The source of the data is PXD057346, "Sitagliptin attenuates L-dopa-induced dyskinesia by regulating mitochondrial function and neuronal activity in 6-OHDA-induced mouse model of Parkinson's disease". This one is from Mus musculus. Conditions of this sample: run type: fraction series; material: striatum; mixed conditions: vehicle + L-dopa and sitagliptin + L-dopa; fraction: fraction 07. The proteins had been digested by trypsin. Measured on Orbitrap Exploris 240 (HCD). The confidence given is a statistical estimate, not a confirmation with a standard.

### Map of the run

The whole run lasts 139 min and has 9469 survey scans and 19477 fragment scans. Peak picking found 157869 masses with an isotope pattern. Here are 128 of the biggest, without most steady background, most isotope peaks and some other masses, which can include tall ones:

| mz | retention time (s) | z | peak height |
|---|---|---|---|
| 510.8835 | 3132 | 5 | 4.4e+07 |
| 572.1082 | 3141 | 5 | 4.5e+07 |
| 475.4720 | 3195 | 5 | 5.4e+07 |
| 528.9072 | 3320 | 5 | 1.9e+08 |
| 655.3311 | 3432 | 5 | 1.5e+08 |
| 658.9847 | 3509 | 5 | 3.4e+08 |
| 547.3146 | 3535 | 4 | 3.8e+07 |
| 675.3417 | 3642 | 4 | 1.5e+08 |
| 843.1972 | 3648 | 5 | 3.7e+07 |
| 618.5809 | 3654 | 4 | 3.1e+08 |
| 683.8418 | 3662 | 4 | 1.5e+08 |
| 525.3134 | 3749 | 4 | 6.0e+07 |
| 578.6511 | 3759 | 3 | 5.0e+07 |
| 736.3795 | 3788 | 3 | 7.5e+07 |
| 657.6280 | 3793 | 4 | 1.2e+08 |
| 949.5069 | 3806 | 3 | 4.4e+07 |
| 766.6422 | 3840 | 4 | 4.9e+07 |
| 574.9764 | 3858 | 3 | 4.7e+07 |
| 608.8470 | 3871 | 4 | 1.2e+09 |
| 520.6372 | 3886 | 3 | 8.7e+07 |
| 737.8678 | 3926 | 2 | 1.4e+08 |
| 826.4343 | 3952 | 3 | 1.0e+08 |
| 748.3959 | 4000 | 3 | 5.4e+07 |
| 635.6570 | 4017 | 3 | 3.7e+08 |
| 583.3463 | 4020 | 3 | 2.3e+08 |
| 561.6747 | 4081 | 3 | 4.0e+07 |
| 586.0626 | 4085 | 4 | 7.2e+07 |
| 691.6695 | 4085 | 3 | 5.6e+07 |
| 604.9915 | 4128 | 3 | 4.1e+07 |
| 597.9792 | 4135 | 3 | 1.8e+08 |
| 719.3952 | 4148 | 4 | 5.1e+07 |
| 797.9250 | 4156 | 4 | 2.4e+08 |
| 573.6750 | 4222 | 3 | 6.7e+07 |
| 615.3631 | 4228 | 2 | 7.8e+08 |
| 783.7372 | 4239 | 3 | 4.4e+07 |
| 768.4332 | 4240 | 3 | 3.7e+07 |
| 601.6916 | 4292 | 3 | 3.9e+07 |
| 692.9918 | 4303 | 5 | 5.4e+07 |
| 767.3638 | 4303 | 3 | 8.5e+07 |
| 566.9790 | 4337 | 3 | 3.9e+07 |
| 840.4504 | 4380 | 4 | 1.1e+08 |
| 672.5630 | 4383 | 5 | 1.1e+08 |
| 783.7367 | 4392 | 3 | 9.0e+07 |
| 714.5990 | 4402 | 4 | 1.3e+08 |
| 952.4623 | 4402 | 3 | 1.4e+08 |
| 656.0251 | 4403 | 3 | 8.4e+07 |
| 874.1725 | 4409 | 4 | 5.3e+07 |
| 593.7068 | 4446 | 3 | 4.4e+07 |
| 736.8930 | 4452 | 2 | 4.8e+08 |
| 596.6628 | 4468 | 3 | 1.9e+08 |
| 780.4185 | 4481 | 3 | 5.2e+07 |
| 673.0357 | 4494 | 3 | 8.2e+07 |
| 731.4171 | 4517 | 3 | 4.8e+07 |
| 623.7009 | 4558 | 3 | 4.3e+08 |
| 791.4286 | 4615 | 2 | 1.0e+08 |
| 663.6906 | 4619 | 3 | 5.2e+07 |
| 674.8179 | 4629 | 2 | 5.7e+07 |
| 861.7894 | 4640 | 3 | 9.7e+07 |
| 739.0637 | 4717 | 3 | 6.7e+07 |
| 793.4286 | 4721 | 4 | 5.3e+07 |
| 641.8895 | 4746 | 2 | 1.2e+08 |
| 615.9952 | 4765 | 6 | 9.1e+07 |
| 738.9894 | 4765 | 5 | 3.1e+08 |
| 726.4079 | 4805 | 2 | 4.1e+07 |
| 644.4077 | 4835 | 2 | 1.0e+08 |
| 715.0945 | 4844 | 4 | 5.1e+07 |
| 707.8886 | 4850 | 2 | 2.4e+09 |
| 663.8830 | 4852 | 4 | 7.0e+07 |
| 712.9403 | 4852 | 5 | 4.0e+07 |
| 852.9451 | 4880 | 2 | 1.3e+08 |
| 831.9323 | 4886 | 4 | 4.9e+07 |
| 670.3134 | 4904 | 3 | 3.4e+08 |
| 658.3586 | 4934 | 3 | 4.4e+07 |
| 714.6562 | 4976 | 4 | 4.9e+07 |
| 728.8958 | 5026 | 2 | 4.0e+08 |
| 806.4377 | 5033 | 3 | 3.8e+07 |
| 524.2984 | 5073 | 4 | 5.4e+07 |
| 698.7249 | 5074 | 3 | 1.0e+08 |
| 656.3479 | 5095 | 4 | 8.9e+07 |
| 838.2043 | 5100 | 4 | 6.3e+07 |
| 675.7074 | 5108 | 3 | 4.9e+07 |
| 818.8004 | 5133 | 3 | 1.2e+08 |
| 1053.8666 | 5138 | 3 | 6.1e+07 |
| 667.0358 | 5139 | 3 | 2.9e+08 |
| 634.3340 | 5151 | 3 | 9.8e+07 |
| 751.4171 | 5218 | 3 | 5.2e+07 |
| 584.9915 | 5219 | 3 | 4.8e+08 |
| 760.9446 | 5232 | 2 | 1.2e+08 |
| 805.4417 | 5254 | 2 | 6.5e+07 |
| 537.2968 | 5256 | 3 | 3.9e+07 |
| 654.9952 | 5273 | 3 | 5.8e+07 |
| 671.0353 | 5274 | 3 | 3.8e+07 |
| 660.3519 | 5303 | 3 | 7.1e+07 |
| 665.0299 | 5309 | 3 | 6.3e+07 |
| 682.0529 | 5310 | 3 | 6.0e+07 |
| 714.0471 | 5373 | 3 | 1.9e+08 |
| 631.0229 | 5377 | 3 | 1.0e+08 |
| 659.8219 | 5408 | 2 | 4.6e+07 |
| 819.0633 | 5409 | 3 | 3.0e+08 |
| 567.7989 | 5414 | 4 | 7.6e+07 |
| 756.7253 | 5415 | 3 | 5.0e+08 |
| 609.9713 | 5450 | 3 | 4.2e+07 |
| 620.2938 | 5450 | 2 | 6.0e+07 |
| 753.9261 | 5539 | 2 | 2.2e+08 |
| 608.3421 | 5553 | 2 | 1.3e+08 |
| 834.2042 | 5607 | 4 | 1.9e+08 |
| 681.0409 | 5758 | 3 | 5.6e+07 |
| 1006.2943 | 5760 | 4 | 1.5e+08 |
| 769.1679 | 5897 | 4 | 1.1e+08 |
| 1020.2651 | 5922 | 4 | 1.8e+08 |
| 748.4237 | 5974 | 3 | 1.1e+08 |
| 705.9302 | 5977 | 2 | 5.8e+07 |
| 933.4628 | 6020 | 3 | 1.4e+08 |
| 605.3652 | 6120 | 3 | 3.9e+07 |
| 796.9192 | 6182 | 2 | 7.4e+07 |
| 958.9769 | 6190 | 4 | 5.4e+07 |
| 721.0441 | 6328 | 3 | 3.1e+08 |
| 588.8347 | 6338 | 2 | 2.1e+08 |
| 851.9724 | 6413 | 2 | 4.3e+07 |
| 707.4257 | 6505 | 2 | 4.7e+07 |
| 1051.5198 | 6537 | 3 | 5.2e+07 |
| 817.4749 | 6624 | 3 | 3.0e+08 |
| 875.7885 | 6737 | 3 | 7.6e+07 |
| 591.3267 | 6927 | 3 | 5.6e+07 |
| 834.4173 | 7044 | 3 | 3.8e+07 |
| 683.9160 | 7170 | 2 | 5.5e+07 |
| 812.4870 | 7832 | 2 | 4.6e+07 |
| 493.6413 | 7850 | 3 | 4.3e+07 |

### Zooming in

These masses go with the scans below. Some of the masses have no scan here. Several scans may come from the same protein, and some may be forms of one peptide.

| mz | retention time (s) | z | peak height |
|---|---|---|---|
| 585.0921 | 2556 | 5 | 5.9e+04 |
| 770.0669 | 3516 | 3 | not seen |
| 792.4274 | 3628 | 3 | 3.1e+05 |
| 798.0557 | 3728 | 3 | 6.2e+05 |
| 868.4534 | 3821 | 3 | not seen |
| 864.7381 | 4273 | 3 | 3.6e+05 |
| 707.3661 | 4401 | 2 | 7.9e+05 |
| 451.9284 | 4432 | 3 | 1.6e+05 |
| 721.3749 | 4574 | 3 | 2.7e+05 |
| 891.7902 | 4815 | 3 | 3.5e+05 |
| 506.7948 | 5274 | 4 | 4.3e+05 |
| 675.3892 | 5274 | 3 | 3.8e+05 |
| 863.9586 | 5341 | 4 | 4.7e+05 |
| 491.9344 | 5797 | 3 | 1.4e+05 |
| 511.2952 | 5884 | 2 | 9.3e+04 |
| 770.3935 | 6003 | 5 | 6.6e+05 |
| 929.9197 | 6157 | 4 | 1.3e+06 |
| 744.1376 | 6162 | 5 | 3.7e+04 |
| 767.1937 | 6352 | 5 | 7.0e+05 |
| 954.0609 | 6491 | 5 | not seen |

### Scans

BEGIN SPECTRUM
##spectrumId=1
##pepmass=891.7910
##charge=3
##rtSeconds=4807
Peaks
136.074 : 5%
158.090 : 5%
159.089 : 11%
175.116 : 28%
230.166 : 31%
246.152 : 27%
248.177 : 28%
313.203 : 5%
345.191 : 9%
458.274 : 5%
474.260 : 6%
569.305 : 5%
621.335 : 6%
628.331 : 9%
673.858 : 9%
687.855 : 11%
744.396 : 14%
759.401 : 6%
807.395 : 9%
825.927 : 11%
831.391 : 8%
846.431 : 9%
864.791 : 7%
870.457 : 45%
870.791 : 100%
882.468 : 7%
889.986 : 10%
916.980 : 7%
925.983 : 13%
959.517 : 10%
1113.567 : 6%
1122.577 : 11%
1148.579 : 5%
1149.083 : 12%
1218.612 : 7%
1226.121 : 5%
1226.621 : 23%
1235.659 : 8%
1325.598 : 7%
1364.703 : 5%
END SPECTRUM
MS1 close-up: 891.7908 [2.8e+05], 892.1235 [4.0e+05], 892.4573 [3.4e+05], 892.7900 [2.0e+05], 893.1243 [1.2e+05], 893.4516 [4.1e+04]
Candidate: [+229.1629]-M[+15.9949]ASSSGEGK[+229.1629]ELYLSWVVEAR
Confidence: 99%
Annotation:
175.116  y1 +R
246.152  y2 +A
474.260  y4 +VE
759.401  y6 +WV
846.431  y7 +S
959.517  y8 +L
1122.577  y9 +Y
1235.659  y10 +L
1364.703  y11 +E
889.986  y13²⁺ +GK[+229.1629]
1113.567  y18²⁺
1149.083  y19²⁺ +A
158.090  y1-NH3
831.391  b7-CH4SO
870.457  parent-CH4SO³⁺
136.074  imm. Y
159.089  imm. W
230.166  cleaved tag
870.791  parent-CH4SO³⁺ isotope

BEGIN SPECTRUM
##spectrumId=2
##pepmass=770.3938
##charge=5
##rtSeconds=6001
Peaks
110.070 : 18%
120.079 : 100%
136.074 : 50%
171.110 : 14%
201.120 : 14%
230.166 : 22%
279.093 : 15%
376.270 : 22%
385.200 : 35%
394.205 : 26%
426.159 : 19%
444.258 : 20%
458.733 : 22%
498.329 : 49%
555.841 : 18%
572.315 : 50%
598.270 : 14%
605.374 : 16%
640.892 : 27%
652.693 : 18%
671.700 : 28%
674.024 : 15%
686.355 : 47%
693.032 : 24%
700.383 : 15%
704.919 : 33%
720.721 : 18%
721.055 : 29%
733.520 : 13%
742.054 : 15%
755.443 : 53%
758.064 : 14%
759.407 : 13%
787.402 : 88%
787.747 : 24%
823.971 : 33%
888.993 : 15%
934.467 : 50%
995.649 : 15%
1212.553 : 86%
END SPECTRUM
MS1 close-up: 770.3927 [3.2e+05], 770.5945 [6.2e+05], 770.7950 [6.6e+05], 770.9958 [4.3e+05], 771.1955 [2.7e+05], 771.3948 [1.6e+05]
Candidate: [+229.1629]-DVQNTFYDIVAEFGPM[+15.9949]EHTQAVDYVK[+229.1629]K[+229.1629]
Confidence: 99%
Annotation:
376.270  y1 +K[+229.1629]
733.520  y2 +K[+229.1629]
995.649  y4 +YV
498.329  y4²⁺
555.841  y5²⁺ +D
605.374  y6²⁺ +V
640.892  y7²⁺ +A
704.919  y8²⁺ +Q
755.443  y9²⁺ +T
823.971  y10²⁺ +H
674.024  y13³⁺ +PM[+15.9949]E
693.032  y14³⁺ +G
742.054  y15³⁺ +F
444.258  b2 +[+229.1629]-DV
572.315  b3 +Q
686.355  b4 +N
787.402  b5 +T
934.467  b6 +F
1212.553  b8 +YD
759.407  a5
171.110  int. VA
279.093  int. YD
426.159  int. FYD
110.070  imm. H
120.079  imm. F
136.074  imm. Y
230.166  cleaved tag

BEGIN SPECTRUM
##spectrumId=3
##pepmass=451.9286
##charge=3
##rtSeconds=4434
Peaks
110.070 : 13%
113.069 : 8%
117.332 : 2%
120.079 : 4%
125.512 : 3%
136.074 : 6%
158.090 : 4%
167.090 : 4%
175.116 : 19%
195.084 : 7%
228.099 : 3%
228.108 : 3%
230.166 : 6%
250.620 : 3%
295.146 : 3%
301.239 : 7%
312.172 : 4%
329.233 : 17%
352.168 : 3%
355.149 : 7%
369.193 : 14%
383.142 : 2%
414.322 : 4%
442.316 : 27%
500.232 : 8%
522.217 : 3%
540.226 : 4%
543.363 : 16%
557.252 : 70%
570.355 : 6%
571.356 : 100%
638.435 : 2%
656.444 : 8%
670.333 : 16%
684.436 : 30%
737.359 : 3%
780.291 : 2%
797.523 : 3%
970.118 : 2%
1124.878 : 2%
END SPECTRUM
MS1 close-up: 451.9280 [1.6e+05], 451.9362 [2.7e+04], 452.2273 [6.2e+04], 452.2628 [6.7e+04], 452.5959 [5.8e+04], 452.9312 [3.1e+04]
Candidate: [+229.1629]-VLELLGMGHR
Confidence: 99%
Annotation:
175.116  y1 +R
312.172  y2 +H
369.193  y3 +G
500.232  y4 +M
250.620  y4²⁺
557.252  y5 +G
670.333  y6 +L
329.233  b1 +[+229.1629]-V
442.316  b2 +L
571.356  b3 +E
684.436  b4 +L
797.523  b5 +L
158.090  y1-NH3
295.146  y2-NH3
352.168  y3-NH3
540.226  y5-NH3
301.239  a1
414.322  a2
543.363  a3
656.444  a4
167.090  int. GH-CO
195.084  int. GH
383.142  int. GMGH
110.070  imm. H
230.166  cleaved tag

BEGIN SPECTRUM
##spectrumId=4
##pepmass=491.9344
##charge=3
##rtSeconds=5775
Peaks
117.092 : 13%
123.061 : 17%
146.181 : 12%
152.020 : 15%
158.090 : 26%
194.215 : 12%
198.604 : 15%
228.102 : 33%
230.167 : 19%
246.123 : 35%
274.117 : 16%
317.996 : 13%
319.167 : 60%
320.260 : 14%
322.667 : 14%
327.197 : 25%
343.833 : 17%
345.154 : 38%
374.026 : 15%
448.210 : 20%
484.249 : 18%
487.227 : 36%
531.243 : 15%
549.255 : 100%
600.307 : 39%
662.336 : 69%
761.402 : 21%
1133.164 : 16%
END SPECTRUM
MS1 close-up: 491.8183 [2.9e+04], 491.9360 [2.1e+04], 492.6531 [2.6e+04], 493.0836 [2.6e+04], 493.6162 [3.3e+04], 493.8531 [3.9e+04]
Candidate: unidentified

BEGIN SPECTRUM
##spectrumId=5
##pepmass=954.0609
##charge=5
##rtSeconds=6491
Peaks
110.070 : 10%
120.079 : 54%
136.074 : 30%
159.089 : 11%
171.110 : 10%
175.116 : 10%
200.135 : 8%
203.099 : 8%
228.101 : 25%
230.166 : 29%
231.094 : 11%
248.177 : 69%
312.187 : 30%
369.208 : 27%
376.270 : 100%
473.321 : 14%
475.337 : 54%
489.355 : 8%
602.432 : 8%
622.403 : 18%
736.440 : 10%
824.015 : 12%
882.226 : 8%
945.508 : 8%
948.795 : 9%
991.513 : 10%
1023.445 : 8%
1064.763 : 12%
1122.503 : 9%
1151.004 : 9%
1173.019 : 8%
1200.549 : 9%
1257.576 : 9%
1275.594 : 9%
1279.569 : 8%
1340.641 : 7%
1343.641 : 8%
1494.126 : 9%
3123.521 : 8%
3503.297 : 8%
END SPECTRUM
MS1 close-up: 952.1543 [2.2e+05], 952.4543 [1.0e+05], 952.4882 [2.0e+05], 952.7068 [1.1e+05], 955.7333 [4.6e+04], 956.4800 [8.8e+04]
Candidate: not identified

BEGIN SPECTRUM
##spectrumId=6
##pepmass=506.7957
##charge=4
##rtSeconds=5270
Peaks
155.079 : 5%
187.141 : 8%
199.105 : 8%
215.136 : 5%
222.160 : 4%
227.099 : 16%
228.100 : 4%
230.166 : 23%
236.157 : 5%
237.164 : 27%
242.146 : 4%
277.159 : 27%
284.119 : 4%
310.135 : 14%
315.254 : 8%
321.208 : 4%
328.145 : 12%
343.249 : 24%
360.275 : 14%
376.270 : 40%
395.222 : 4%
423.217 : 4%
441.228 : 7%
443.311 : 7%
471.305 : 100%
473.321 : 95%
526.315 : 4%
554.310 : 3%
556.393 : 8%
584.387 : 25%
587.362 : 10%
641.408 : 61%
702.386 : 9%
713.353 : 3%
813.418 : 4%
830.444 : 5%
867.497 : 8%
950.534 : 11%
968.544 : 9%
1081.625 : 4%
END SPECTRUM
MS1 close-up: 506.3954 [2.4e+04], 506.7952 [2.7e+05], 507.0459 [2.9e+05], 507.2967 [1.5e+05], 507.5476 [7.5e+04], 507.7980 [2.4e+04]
Candidate: [+229.1629]-LQLGPETLLQDNPK[+229.1629]
Confidence: 99%
Annotation:
376.270  y1 +K[+229.1629]
473.321  y2 +P
237.164  y2²⁺
587.362  y3 +N
702.386  y4 +D
830.444  y5 +Q
343.249  b1 +[+229.1629]-L
471.305  b2 +Q
584.387  b3 +L
641.408  b4 +G
867.497  b6 +PE
968.544  b7 +T
1081.625  b8 +L
813.418  y5-NH3
950.534  b7-H2O
315.254  a1
443.311  a2
556.393  a3
155.079  int. GP
187.141  int. TL-CO
199.105  int. PE-CO
215.136  int. TL
227.099  int. PE
242.146  int. QL
284.119  int. GPE
310.135  int. PET-H2O
328.145  int. PET
441.228  int. PETL
554.310  int. PETLL
230.166  cleaved tag

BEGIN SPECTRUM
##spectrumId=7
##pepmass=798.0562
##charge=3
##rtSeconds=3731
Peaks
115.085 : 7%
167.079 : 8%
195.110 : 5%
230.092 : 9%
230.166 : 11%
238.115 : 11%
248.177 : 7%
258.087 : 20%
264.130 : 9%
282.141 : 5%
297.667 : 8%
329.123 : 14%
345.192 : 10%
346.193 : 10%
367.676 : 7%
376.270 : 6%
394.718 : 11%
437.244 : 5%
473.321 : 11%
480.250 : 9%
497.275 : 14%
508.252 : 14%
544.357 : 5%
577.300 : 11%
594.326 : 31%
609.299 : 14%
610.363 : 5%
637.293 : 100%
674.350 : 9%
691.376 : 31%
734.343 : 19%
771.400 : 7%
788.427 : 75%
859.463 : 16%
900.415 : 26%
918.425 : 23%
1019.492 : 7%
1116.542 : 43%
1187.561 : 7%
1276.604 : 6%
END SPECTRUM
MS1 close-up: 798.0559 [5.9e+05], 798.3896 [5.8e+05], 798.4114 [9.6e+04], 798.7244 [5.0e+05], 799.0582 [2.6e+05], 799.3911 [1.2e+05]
Candidate: [+229.1629]-DYEPPSLSSAPC[+57.0215]APPPPPQR
Confidence: 99%
Annotation:
497.275  y4
594.326  y5 +P
297.667  y5²⁺
691.376  y6 +P
346.193  y6²⁺
788.427  y7 +P
394.718  y7²⁺
859.463  y8 +A
1019.492  y9 +C[+57.0215]
1116.542  y10 +P
345.192  b1 +[+229.1629]-D
508.252  b2 +Y
637.293  b3 +E
734.343  b4 +P
918.425  b6 +PS
1276.604  b10
480.250  y4-NH3
577.300  y5-NH3
674.350  y6-NH3
771.400  y7-NH3
900.415  b6-H2O
1187.561  b9-H2O
609.299  a3
195.110  int. PP
230.092  int. PC[+57.0215]-CO
258.087  int. PC[+57.0215]
264.130  int. PPS-H2O
282.141  int. PPS
329.123  int. APC[+57.0215]
230.166  cleaved tag

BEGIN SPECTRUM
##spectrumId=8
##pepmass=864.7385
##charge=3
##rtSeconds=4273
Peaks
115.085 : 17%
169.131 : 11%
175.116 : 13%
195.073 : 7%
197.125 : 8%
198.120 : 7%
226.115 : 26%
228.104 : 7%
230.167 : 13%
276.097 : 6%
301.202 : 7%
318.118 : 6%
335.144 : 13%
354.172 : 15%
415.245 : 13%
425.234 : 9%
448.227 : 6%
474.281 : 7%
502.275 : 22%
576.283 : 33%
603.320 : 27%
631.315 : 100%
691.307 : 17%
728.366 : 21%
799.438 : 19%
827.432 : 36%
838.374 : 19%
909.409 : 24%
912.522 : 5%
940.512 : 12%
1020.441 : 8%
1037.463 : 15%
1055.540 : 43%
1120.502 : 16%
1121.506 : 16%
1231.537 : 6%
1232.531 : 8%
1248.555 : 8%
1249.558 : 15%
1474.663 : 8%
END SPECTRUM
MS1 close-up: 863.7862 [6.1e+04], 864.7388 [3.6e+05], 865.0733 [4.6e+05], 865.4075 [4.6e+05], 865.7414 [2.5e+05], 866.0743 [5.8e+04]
Candidate: [+229.1629]-ANSEPVLDPQQM[+15.9949]QAFDQLC[+57.0215]R
Confidence: 99%
Annotation:
175.116  y1 +R
335.144  y2 +C[+57.0215]
448.227  y3 +L
576.283  y4 +Q
691.307  y5 +D
838.374  y6 +F
909.409  y7 +A
1037.463  y8 +Q
301.202  b1 +[+229.1629]-A
415.245  b2 +N
502.275  b3 +S
631.315  b4 +E
728.366  b5 +P
827.432  b6 +V
940.512  b7 +L
1055.540  b8 +D
318.118  y2-NH3
1020.441  y8-NH3
1120.502  y9-CH4SO
1248.555  y10-CH4SO
474.281  a3
603.320  a4
799.438  a6
912.522  a7
169.131  int. PV-CO
197.125  int. PV
198.120  int. PQ-CO
226.115  int. PQ
276.097  int. QM[+15.9949]
354.172  int. PQQ
425.234  int. PVLD
230.167  cleaved tag
1121.506  y9-CH4SO isotope

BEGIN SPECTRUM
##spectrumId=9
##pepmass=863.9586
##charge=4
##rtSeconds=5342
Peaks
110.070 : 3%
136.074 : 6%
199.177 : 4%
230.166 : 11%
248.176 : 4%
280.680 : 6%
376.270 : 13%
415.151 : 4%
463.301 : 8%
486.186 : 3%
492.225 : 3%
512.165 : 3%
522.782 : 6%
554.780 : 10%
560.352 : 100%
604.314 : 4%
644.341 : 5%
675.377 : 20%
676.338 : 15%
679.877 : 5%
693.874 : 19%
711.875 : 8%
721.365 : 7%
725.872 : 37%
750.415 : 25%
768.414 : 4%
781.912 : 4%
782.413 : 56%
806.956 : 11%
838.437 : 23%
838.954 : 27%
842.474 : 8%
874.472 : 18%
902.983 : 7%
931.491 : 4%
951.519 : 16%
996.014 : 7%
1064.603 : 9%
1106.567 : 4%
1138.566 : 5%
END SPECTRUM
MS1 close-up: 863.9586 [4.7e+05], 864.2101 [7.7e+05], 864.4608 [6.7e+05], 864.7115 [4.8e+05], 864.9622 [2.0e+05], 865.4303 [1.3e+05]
Candidate: [+229.1629]-M[+15.9949]DSK[+229.1629]GDVSGVLIAGGENGNIILYDPSK[+229.1629]
Confidence: 99%
Annotation:
376.270  y1 +K[+229.1629]
463.301  y2 +S
560.352  y3 +P
280.680  y3²⁺
675.377  y4 +D
838.437  y5 +Y
951.519  y6 +L
1064.603  y7 +I
492.225  b2 +[+229.1629]-M[+15.9949]D
554.780  b6²⁺
604.314  b7²⁺ +V
676.338  b9²⁺ +SG
725.872  b10²⁺ +V
782.413  b11²⁺ +L
838.954  b12²⁺ +I
874.472  b13²⁺ +A
902.983  b14²⁺ +G
931.491  b15²⁺ +G
996.014  b16²⁺ +E
1138.566  b19²⁺ +NGN
415.151  int. ENGN
136.074  imm. Y
230.166  cleaved tag

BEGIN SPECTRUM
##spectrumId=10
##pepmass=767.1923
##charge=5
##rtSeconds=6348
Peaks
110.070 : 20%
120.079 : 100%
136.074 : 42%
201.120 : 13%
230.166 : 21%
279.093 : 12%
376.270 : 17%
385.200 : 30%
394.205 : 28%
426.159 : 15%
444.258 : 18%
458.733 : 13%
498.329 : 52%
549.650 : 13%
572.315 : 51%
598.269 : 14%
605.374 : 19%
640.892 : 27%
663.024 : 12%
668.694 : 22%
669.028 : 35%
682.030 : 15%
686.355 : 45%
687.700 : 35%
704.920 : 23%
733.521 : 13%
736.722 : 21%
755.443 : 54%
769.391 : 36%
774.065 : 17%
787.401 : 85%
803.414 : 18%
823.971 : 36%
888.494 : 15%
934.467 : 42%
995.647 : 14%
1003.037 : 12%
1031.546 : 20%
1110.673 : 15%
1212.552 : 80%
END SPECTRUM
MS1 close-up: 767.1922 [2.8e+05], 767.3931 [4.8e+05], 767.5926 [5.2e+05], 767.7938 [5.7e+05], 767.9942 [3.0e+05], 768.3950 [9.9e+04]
Against scan 2, the neutral mass is about 16.01 Da lighter. Shared peaks include that scan's y2, y4, y4²⁺, y6²⁺, y7²⁺, y8²⁺, y9²⁺ and y10²⁺. Shifted by that mass, divided by the ion's charge: that scan's y13³⁺ to 668.694, y14³⁺ to 687.700, y15³⁺ to 736.722.
Candidate: [+229.1629]-DVQNTFYDIVAEFGPMEHTQAVDYVK[+229.1629]K[+229.1629]
Confidence: 99%
Annotation:
376.270  y1 +K[+229.1629]
733.521  y2 +K[+229.1629]
995.647  y4 +YV
498.329  y4²⁺
1110.673  y5 +D
605.374  y6²⁺ +V
640.892  y7²⁺ +A
704.920  y8²⁺ +Q
755.443  y9²⁺ +T
823.971  y10²⁺ +H
549.650  y10³⁺
888.494  y11²⁺ +E
668.694  y13³⁺ +PM
687.700  y14³⁺ +G
736.722  y15³⁺ +F
803.414  y17³⁺ +AE
444.258  b2 +[+229.1629]-DV
572.315  b3 +Q
686.355  b4 +N
787.401  b5 +T
934.467  b6 +F
1212.552  b8 +YD
769.391  b5-H2O
279.093  int. YD
426.159  int. FYD
110.070  imm. H
120.079  imm. F
136.074  imm. Y
230.166  cleaved tag
669.028  y13³⁺ isotope

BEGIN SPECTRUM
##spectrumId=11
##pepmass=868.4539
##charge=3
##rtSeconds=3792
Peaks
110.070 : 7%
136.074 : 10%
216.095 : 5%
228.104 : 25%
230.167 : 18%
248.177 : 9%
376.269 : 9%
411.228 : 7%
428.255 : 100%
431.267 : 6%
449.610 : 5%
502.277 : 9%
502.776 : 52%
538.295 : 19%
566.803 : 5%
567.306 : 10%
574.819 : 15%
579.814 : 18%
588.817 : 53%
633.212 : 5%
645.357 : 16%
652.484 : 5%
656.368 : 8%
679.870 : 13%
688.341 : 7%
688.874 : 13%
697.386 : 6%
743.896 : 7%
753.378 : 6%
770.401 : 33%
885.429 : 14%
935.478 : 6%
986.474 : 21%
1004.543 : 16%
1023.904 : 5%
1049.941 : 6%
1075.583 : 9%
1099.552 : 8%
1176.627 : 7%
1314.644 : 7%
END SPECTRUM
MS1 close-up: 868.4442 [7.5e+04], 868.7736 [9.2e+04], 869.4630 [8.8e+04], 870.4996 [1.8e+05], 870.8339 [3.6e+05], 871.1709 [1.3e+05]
Candidate: [+229.1629]-K[+229.1629]AC[+57.0215]ADATLSQITN[+0.9840]NIDPVGR
Confidence: 98%
Annotation:
428.255  y4
656.368  y6 +ID
770.401  y7 +N
885.429  y8 +N[+0.9840]
986.474  y9 +T
1099.552  y10 +I
1314.644  y12 +SQ
1004.543  b5
502.776  b5²⁺
1075.583  b6 +A
538.295  b6²⁺
1176.627  b7 +T
588.817  b7²⁺
645.357  b8²⁺ +L
688.874  b9²⁺ +S
411.228  y4-NH3
753.378  y7-NH3
579.814  b7-H2O²⁺
679.870  b9-H2O²⁺
743.896  b10-H2O²⁺
216.095  int. SQ
230.167  cleaved tag

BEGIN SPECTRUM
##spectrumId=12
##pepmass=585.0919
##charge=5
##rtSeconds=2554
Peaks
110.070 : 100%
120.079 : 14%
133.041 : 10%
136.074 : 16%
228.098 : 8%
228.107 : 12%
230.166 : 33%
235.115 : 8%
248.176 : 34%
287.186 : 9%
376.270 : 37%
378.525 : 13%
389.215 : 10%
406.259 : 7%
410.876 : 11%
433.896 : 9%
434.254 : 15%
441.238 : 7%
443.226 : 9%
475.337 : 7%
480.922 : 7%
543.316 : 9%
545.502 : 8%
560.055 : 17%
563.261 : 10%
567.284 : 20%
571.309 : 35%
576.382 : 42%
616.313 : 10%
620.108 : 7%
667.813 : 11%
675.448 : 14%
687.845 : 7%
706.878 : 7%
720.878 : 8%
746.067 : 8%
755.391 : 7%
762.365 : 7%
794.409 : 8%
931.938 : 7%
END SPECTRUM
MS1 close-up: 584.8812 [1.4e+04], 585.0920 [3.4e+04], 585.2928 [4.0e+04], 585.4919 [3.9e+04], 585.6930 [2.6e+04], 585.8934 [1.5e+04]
Candidate: [+229.1629]-GFHPHGRDPPLFC[+57.0215]DC[+57.0215]SHVTVK[+229.1629]
Confidence: 99%
Annotation:
376.270  y1 +K[+229.1629]
475.337  y2 +V
576.382  y3 +T
675.448  y4 +V
667.813  y9²⁺
287.186  b1 +[+229.1629]-G
434.254  b2 +F
571.309  b3 +H
567.284  b8²⁺
378.525  b8³⁺
410.876  b9³⁺ +P
443.226  b10³⁺ +P
720.878  b11²⁺ +L
480.922  b11³⁺
794.409  b12²⁺ +F
931.938  b14²⁺ +C[+57.0215]D
406.259  a2
543.316  a3
235.115  int. HP
563.261  int. PHGRD
110.070  imm. H
120.079  imm. F
133.041  imm. C(cam)
230.166  cleaved tag

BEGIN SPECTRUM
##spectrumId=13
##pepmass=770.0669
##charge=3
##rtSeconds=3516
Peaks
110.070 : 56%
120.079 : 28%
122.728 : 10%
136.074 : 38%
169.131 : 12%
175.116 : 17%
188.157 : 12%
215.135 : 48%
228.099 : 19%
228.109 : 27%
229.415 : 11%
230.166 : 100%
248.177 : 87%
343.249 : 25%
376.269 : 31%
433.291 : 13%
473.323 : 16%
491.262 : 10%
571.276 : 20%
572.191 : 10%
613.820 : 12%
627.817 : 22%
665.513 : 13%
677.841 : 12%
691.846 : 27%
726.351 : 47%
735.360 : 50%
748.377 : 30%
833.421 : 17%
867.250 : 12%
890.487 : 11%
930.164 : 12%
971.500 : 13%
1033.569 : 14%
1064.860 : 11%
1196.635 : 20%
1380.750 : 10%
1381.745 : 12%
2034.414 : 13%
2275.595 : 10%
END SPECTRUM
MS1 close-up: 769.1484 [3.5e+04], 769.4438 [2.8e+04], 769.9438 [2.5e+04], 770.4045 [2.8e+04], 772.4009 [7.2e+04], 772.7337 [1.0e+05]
Candidate: [+229.1629]-SRLHEEC[+57.0215]IQSPVVETVPV
Confidence: 90%
Annotation:
215.135  y2 +PV
491.262  b6²⁺
571.276  b7²⁺ +C[+57.0215]
627.817  b8²⁺ +I
691.846  b9²⁺ +Q
735.360  b10²⁺ +S
833.421  b12²⁺ +PV
726.351  b10-H2O²⁺
110.070  imm. H
230.166  cleaved tag

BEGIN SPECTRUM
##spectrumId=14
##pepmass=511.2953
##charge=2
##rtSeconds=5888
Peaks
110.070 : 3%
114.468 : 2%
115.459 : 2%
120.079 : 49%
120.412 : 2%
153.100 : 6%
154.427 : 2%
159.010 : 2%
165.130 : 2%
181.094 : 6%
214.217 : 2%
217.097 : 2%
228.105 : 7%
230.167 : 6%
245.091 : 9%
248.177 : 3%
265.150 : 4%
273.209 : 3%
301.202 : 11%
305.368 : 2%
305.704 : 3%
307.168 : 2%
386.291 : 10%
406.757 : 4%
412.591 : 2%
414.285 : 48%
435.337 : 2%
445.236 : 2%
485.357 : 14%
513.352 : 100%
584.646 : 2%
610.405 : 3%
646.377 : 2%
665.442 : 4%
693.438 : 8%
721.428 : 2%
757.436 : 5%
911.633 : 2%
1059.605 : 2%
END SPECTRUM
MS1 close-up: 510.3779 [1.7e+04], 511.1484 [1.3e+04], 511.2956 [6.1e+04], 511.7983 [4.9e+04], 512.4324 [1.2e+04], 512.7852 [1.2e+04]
Candidate: [+229.1629]-ALVPM[+15.9949]FV
Confidence: 95%
Annotation:
265.150  y2 +FV
301.202  b1 +[+229.1629]-A
414.285  b2 +L
513.352  b3 +V
610.405  b4 +P
757.436  b5 +M[+15.9949]
445.236  y4-CH4SO
693.438  b5-CH4SO
273.209  a1
386.291  a2
485.357  a3
217.097  int. PM[+15.9949]-CO
245.091  int. PM[+15.9949]
120.079  imm. F
230.167  cleaved tag

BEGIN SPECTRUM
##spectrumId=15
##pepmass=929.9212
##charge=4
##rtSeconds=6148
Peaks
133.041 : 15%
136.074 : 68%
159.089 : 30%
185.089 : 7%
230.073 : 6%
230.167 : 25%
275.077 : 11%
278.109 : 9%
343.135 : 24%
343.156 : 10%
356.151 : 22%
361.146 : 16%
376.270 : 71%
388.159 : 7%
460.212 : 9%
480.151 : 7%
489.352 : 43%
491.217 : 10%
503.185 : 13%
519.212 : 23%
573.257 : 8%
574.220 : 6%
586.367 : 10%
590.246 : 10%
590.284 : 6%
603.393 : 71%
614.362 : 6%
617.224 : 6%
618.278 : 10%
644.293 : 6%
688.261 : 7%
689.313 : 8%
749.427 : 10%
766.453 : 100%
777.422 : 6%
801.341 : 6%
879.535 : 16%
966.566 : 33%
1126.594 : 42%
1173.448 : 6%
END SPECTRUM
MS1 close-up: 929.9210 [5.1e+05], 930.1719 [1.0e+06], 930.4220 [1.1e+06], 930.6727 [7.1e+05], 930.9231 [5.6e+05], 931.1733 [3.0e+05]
Candidate: SSWVM[+15.9949]TC[+57.0215]AYAPSGNYVAC[+57.0215]GGLDNIC[+57.0215]SIYNLK[+229.1629]
Confidence: 90%
Annotation:
376.270  y1 +K[+229.1629]
489.352  y2 +L
603.393  y3 +N
766.453  y4 +Y
879.535  y5 +I
966.566  y6 +S
1126.594  y7 +C[+57.0215]
361.146  b3 +SSW
460.212  b4 +V
1173.448  b10
586.367  y3-NH3
749.427  y4-NH3
343.135  b3-H2O
644.293  b6-CH4SO
185.089  int. PS
230.073  int. DN
275.077  int. C[+57.0215]GG
278.109  int. NY
343.156  int. LDN
356.151  int. PSGN
388.159  int. NIC[+57.0215]
480.151  int. M[+15.9949]TC[+57.0215]A
503.185  int. DNIC[+57.0215]
519.212  int. PSGNY
618.278  int. PSGNYV
133.041  imm. C(cam)
136.074  imm. Y
159.089  imm. W
230.167  cleaved tag

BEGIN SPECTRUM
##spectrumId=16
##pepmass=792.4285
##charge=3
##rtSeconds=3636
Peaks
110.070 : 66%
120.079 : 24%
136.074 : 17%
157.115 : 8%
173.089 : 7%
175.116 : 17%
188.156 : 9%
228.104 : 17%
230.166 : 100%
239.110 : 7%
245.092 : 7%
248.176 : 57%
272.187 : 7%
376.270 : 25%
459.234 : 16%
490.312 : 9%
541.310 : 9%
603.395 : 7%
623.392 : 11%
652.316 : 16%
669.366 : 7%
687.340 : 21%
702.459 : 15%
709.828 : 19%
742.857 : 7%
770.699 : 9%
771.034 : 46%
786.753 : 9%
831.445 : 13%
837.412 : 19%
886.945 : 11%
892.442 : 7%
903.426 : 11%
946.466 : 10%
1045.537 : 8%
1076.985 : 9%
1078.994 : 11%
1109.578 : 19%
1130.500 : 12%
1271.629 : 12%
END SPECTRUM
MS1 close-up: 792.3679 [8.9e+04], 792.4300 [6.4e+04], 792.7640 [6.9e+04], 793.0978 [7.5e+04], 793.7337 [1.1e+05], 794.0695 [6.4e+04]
Candidate: [+229.1629]-NDLDQAEDK[+229.1629]ADVLNK[+229.1629]
Confidence: 99%
Annotation:
376.270  y1 +K[+229.1629]
490.312  y2 +N
603.395  y3 +L
702.459  y4 +V
623.392  y7²⁺ +K[+229.1629]AD
459.234  b2 +[+229.1629]-ND
687.340  b4 +LD
1130.500  b8
837.412  b11²⁺ +K[+229.1629]AD
886.945  b12²⁺ +V
786.753  parent-NH3³⁺
230.166  cleaved tag

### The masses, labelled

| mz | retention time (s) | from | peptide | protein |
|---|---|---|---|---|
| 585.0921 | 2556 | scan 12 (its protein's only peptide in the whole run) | [+229.1629]-GFHPHGRDPPLFC[+57.0215]DC[+57.0215]SHVTVK[+229.1629] | Stambp (rests on one peptide) |
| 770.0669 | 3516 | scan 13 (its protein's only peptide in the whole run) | [+229.1629]-SRLHEEC[+57.0215]IQSPVVETVPV | Csrnp3 (rests on one peptide) |
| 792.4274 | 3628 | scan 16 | [+229.1629]-NDLDQAEDK[+229.1629]ADVLNK[+229.1629] | Rabgap1l (or a close relative) |
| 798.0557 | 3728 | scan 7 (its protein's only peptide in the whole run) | [+229.1629]-DYEPPSLSSAPC[+57.0215]APPPPPQR | Afdn (rests on one peptide) |
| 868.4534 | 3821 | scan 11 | [+229.1629]-K[+229.1629]AC[+57.0215]ADATLSQITN[+0.9840]NIDPVGR | Gnb1 |
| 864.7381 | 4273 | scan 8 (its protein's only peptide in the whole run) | [+229.1629]-ANSEPVLDPQQM[+15.9949]QAFDQLC[+57.0215]R | Vps8 (rests on one peptide) |
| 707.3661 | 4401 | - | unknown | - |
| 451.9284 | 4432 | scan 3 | [+229.1629]-VLELLGMGHR | Rabgap1l |
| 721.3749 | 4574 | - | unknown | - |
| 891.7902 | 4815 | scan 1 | [+229.1629]-M[+15.9949]ASSSGEGK[+229.1629]ELYLSWVVEAR | Por |
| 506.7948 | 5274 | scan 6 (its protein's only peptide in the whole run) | [+229.1629]-LQLGPETLLQDNPK[+229.1629] | Amacr (rests on one peptide) |
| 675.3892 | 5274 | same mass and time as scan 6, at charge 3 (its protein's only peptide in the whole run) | [+229.1629]-LQLGPETLLQDNPK[+229.1629] | Amacr (rests on one peptide) |
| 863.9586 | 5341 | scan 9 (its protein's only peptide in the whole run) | [+229.1629]-M[+15.9949]DSK[+229.1629]GDVSGVLIAGGENGNIILYDPSK[+229.1629] | Sec31a (rests on one peptide) |
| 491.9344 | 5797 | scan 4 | unknown | - |
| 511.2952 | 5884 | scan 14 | [+229.1629]-ALVPM[+15.9949]FV | Por |
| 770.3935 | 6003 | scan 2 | [+229.1629]-DVQNTFYDIVAEFGPM[+15.9949]EHTQAVDYVK[+229.1629]K[+229.1629] | Por |
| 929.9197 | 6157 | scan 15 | SSWVM[+15.9949]TC[+57.0215]AYAPSGNYVAC[+57.0215]GGLDNIC[+57.0215]SIYNLK[+229.1629] | Gnb1 (or a close relative) |
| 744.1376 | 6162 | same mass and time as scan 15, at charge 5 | SSWVM[+15.9949]TC[+57.0215]AYAPSGNYVAC[+57.0215]GGLDNIC[+57.0215]SIYNLK[+229.1629] | Gnb1 (or a close relative) |
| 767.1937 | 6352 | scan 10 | [+229.1629]-DVQNTFYDIVAEFGPMEHTQAVDYVK[+229.1629]K[+229.1629] | Por |
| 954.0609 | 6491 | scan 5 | unknown | - |

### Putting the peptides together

- Scans 1, 2, 10 and 14: 3 peptides of NADPH--cytochrome P450 reductase (Por, P37040). These scans cover residues 405-424, 507-513 and 639-665 of its 678 residues.
- Scans 3 and 16: 2 peptides of Isoform 3 of Rab GTPase-activating protein 1-like (Rabgap1l, A6H6A9-3). These scans cover residues 39-48 and 163-177 of its 370 residues. 1 of the peptides could also come from a close relative.
- Scans 11 and 15: 2 peptides of Guanine nucleotide-binding protein G(I)/G(S)/G(T) subunit beta-1 (Gnb1, P62874). These scans cover residues 23-42 and 97-127 of its 340 residues. 1 of the peptides could also come from a close relative.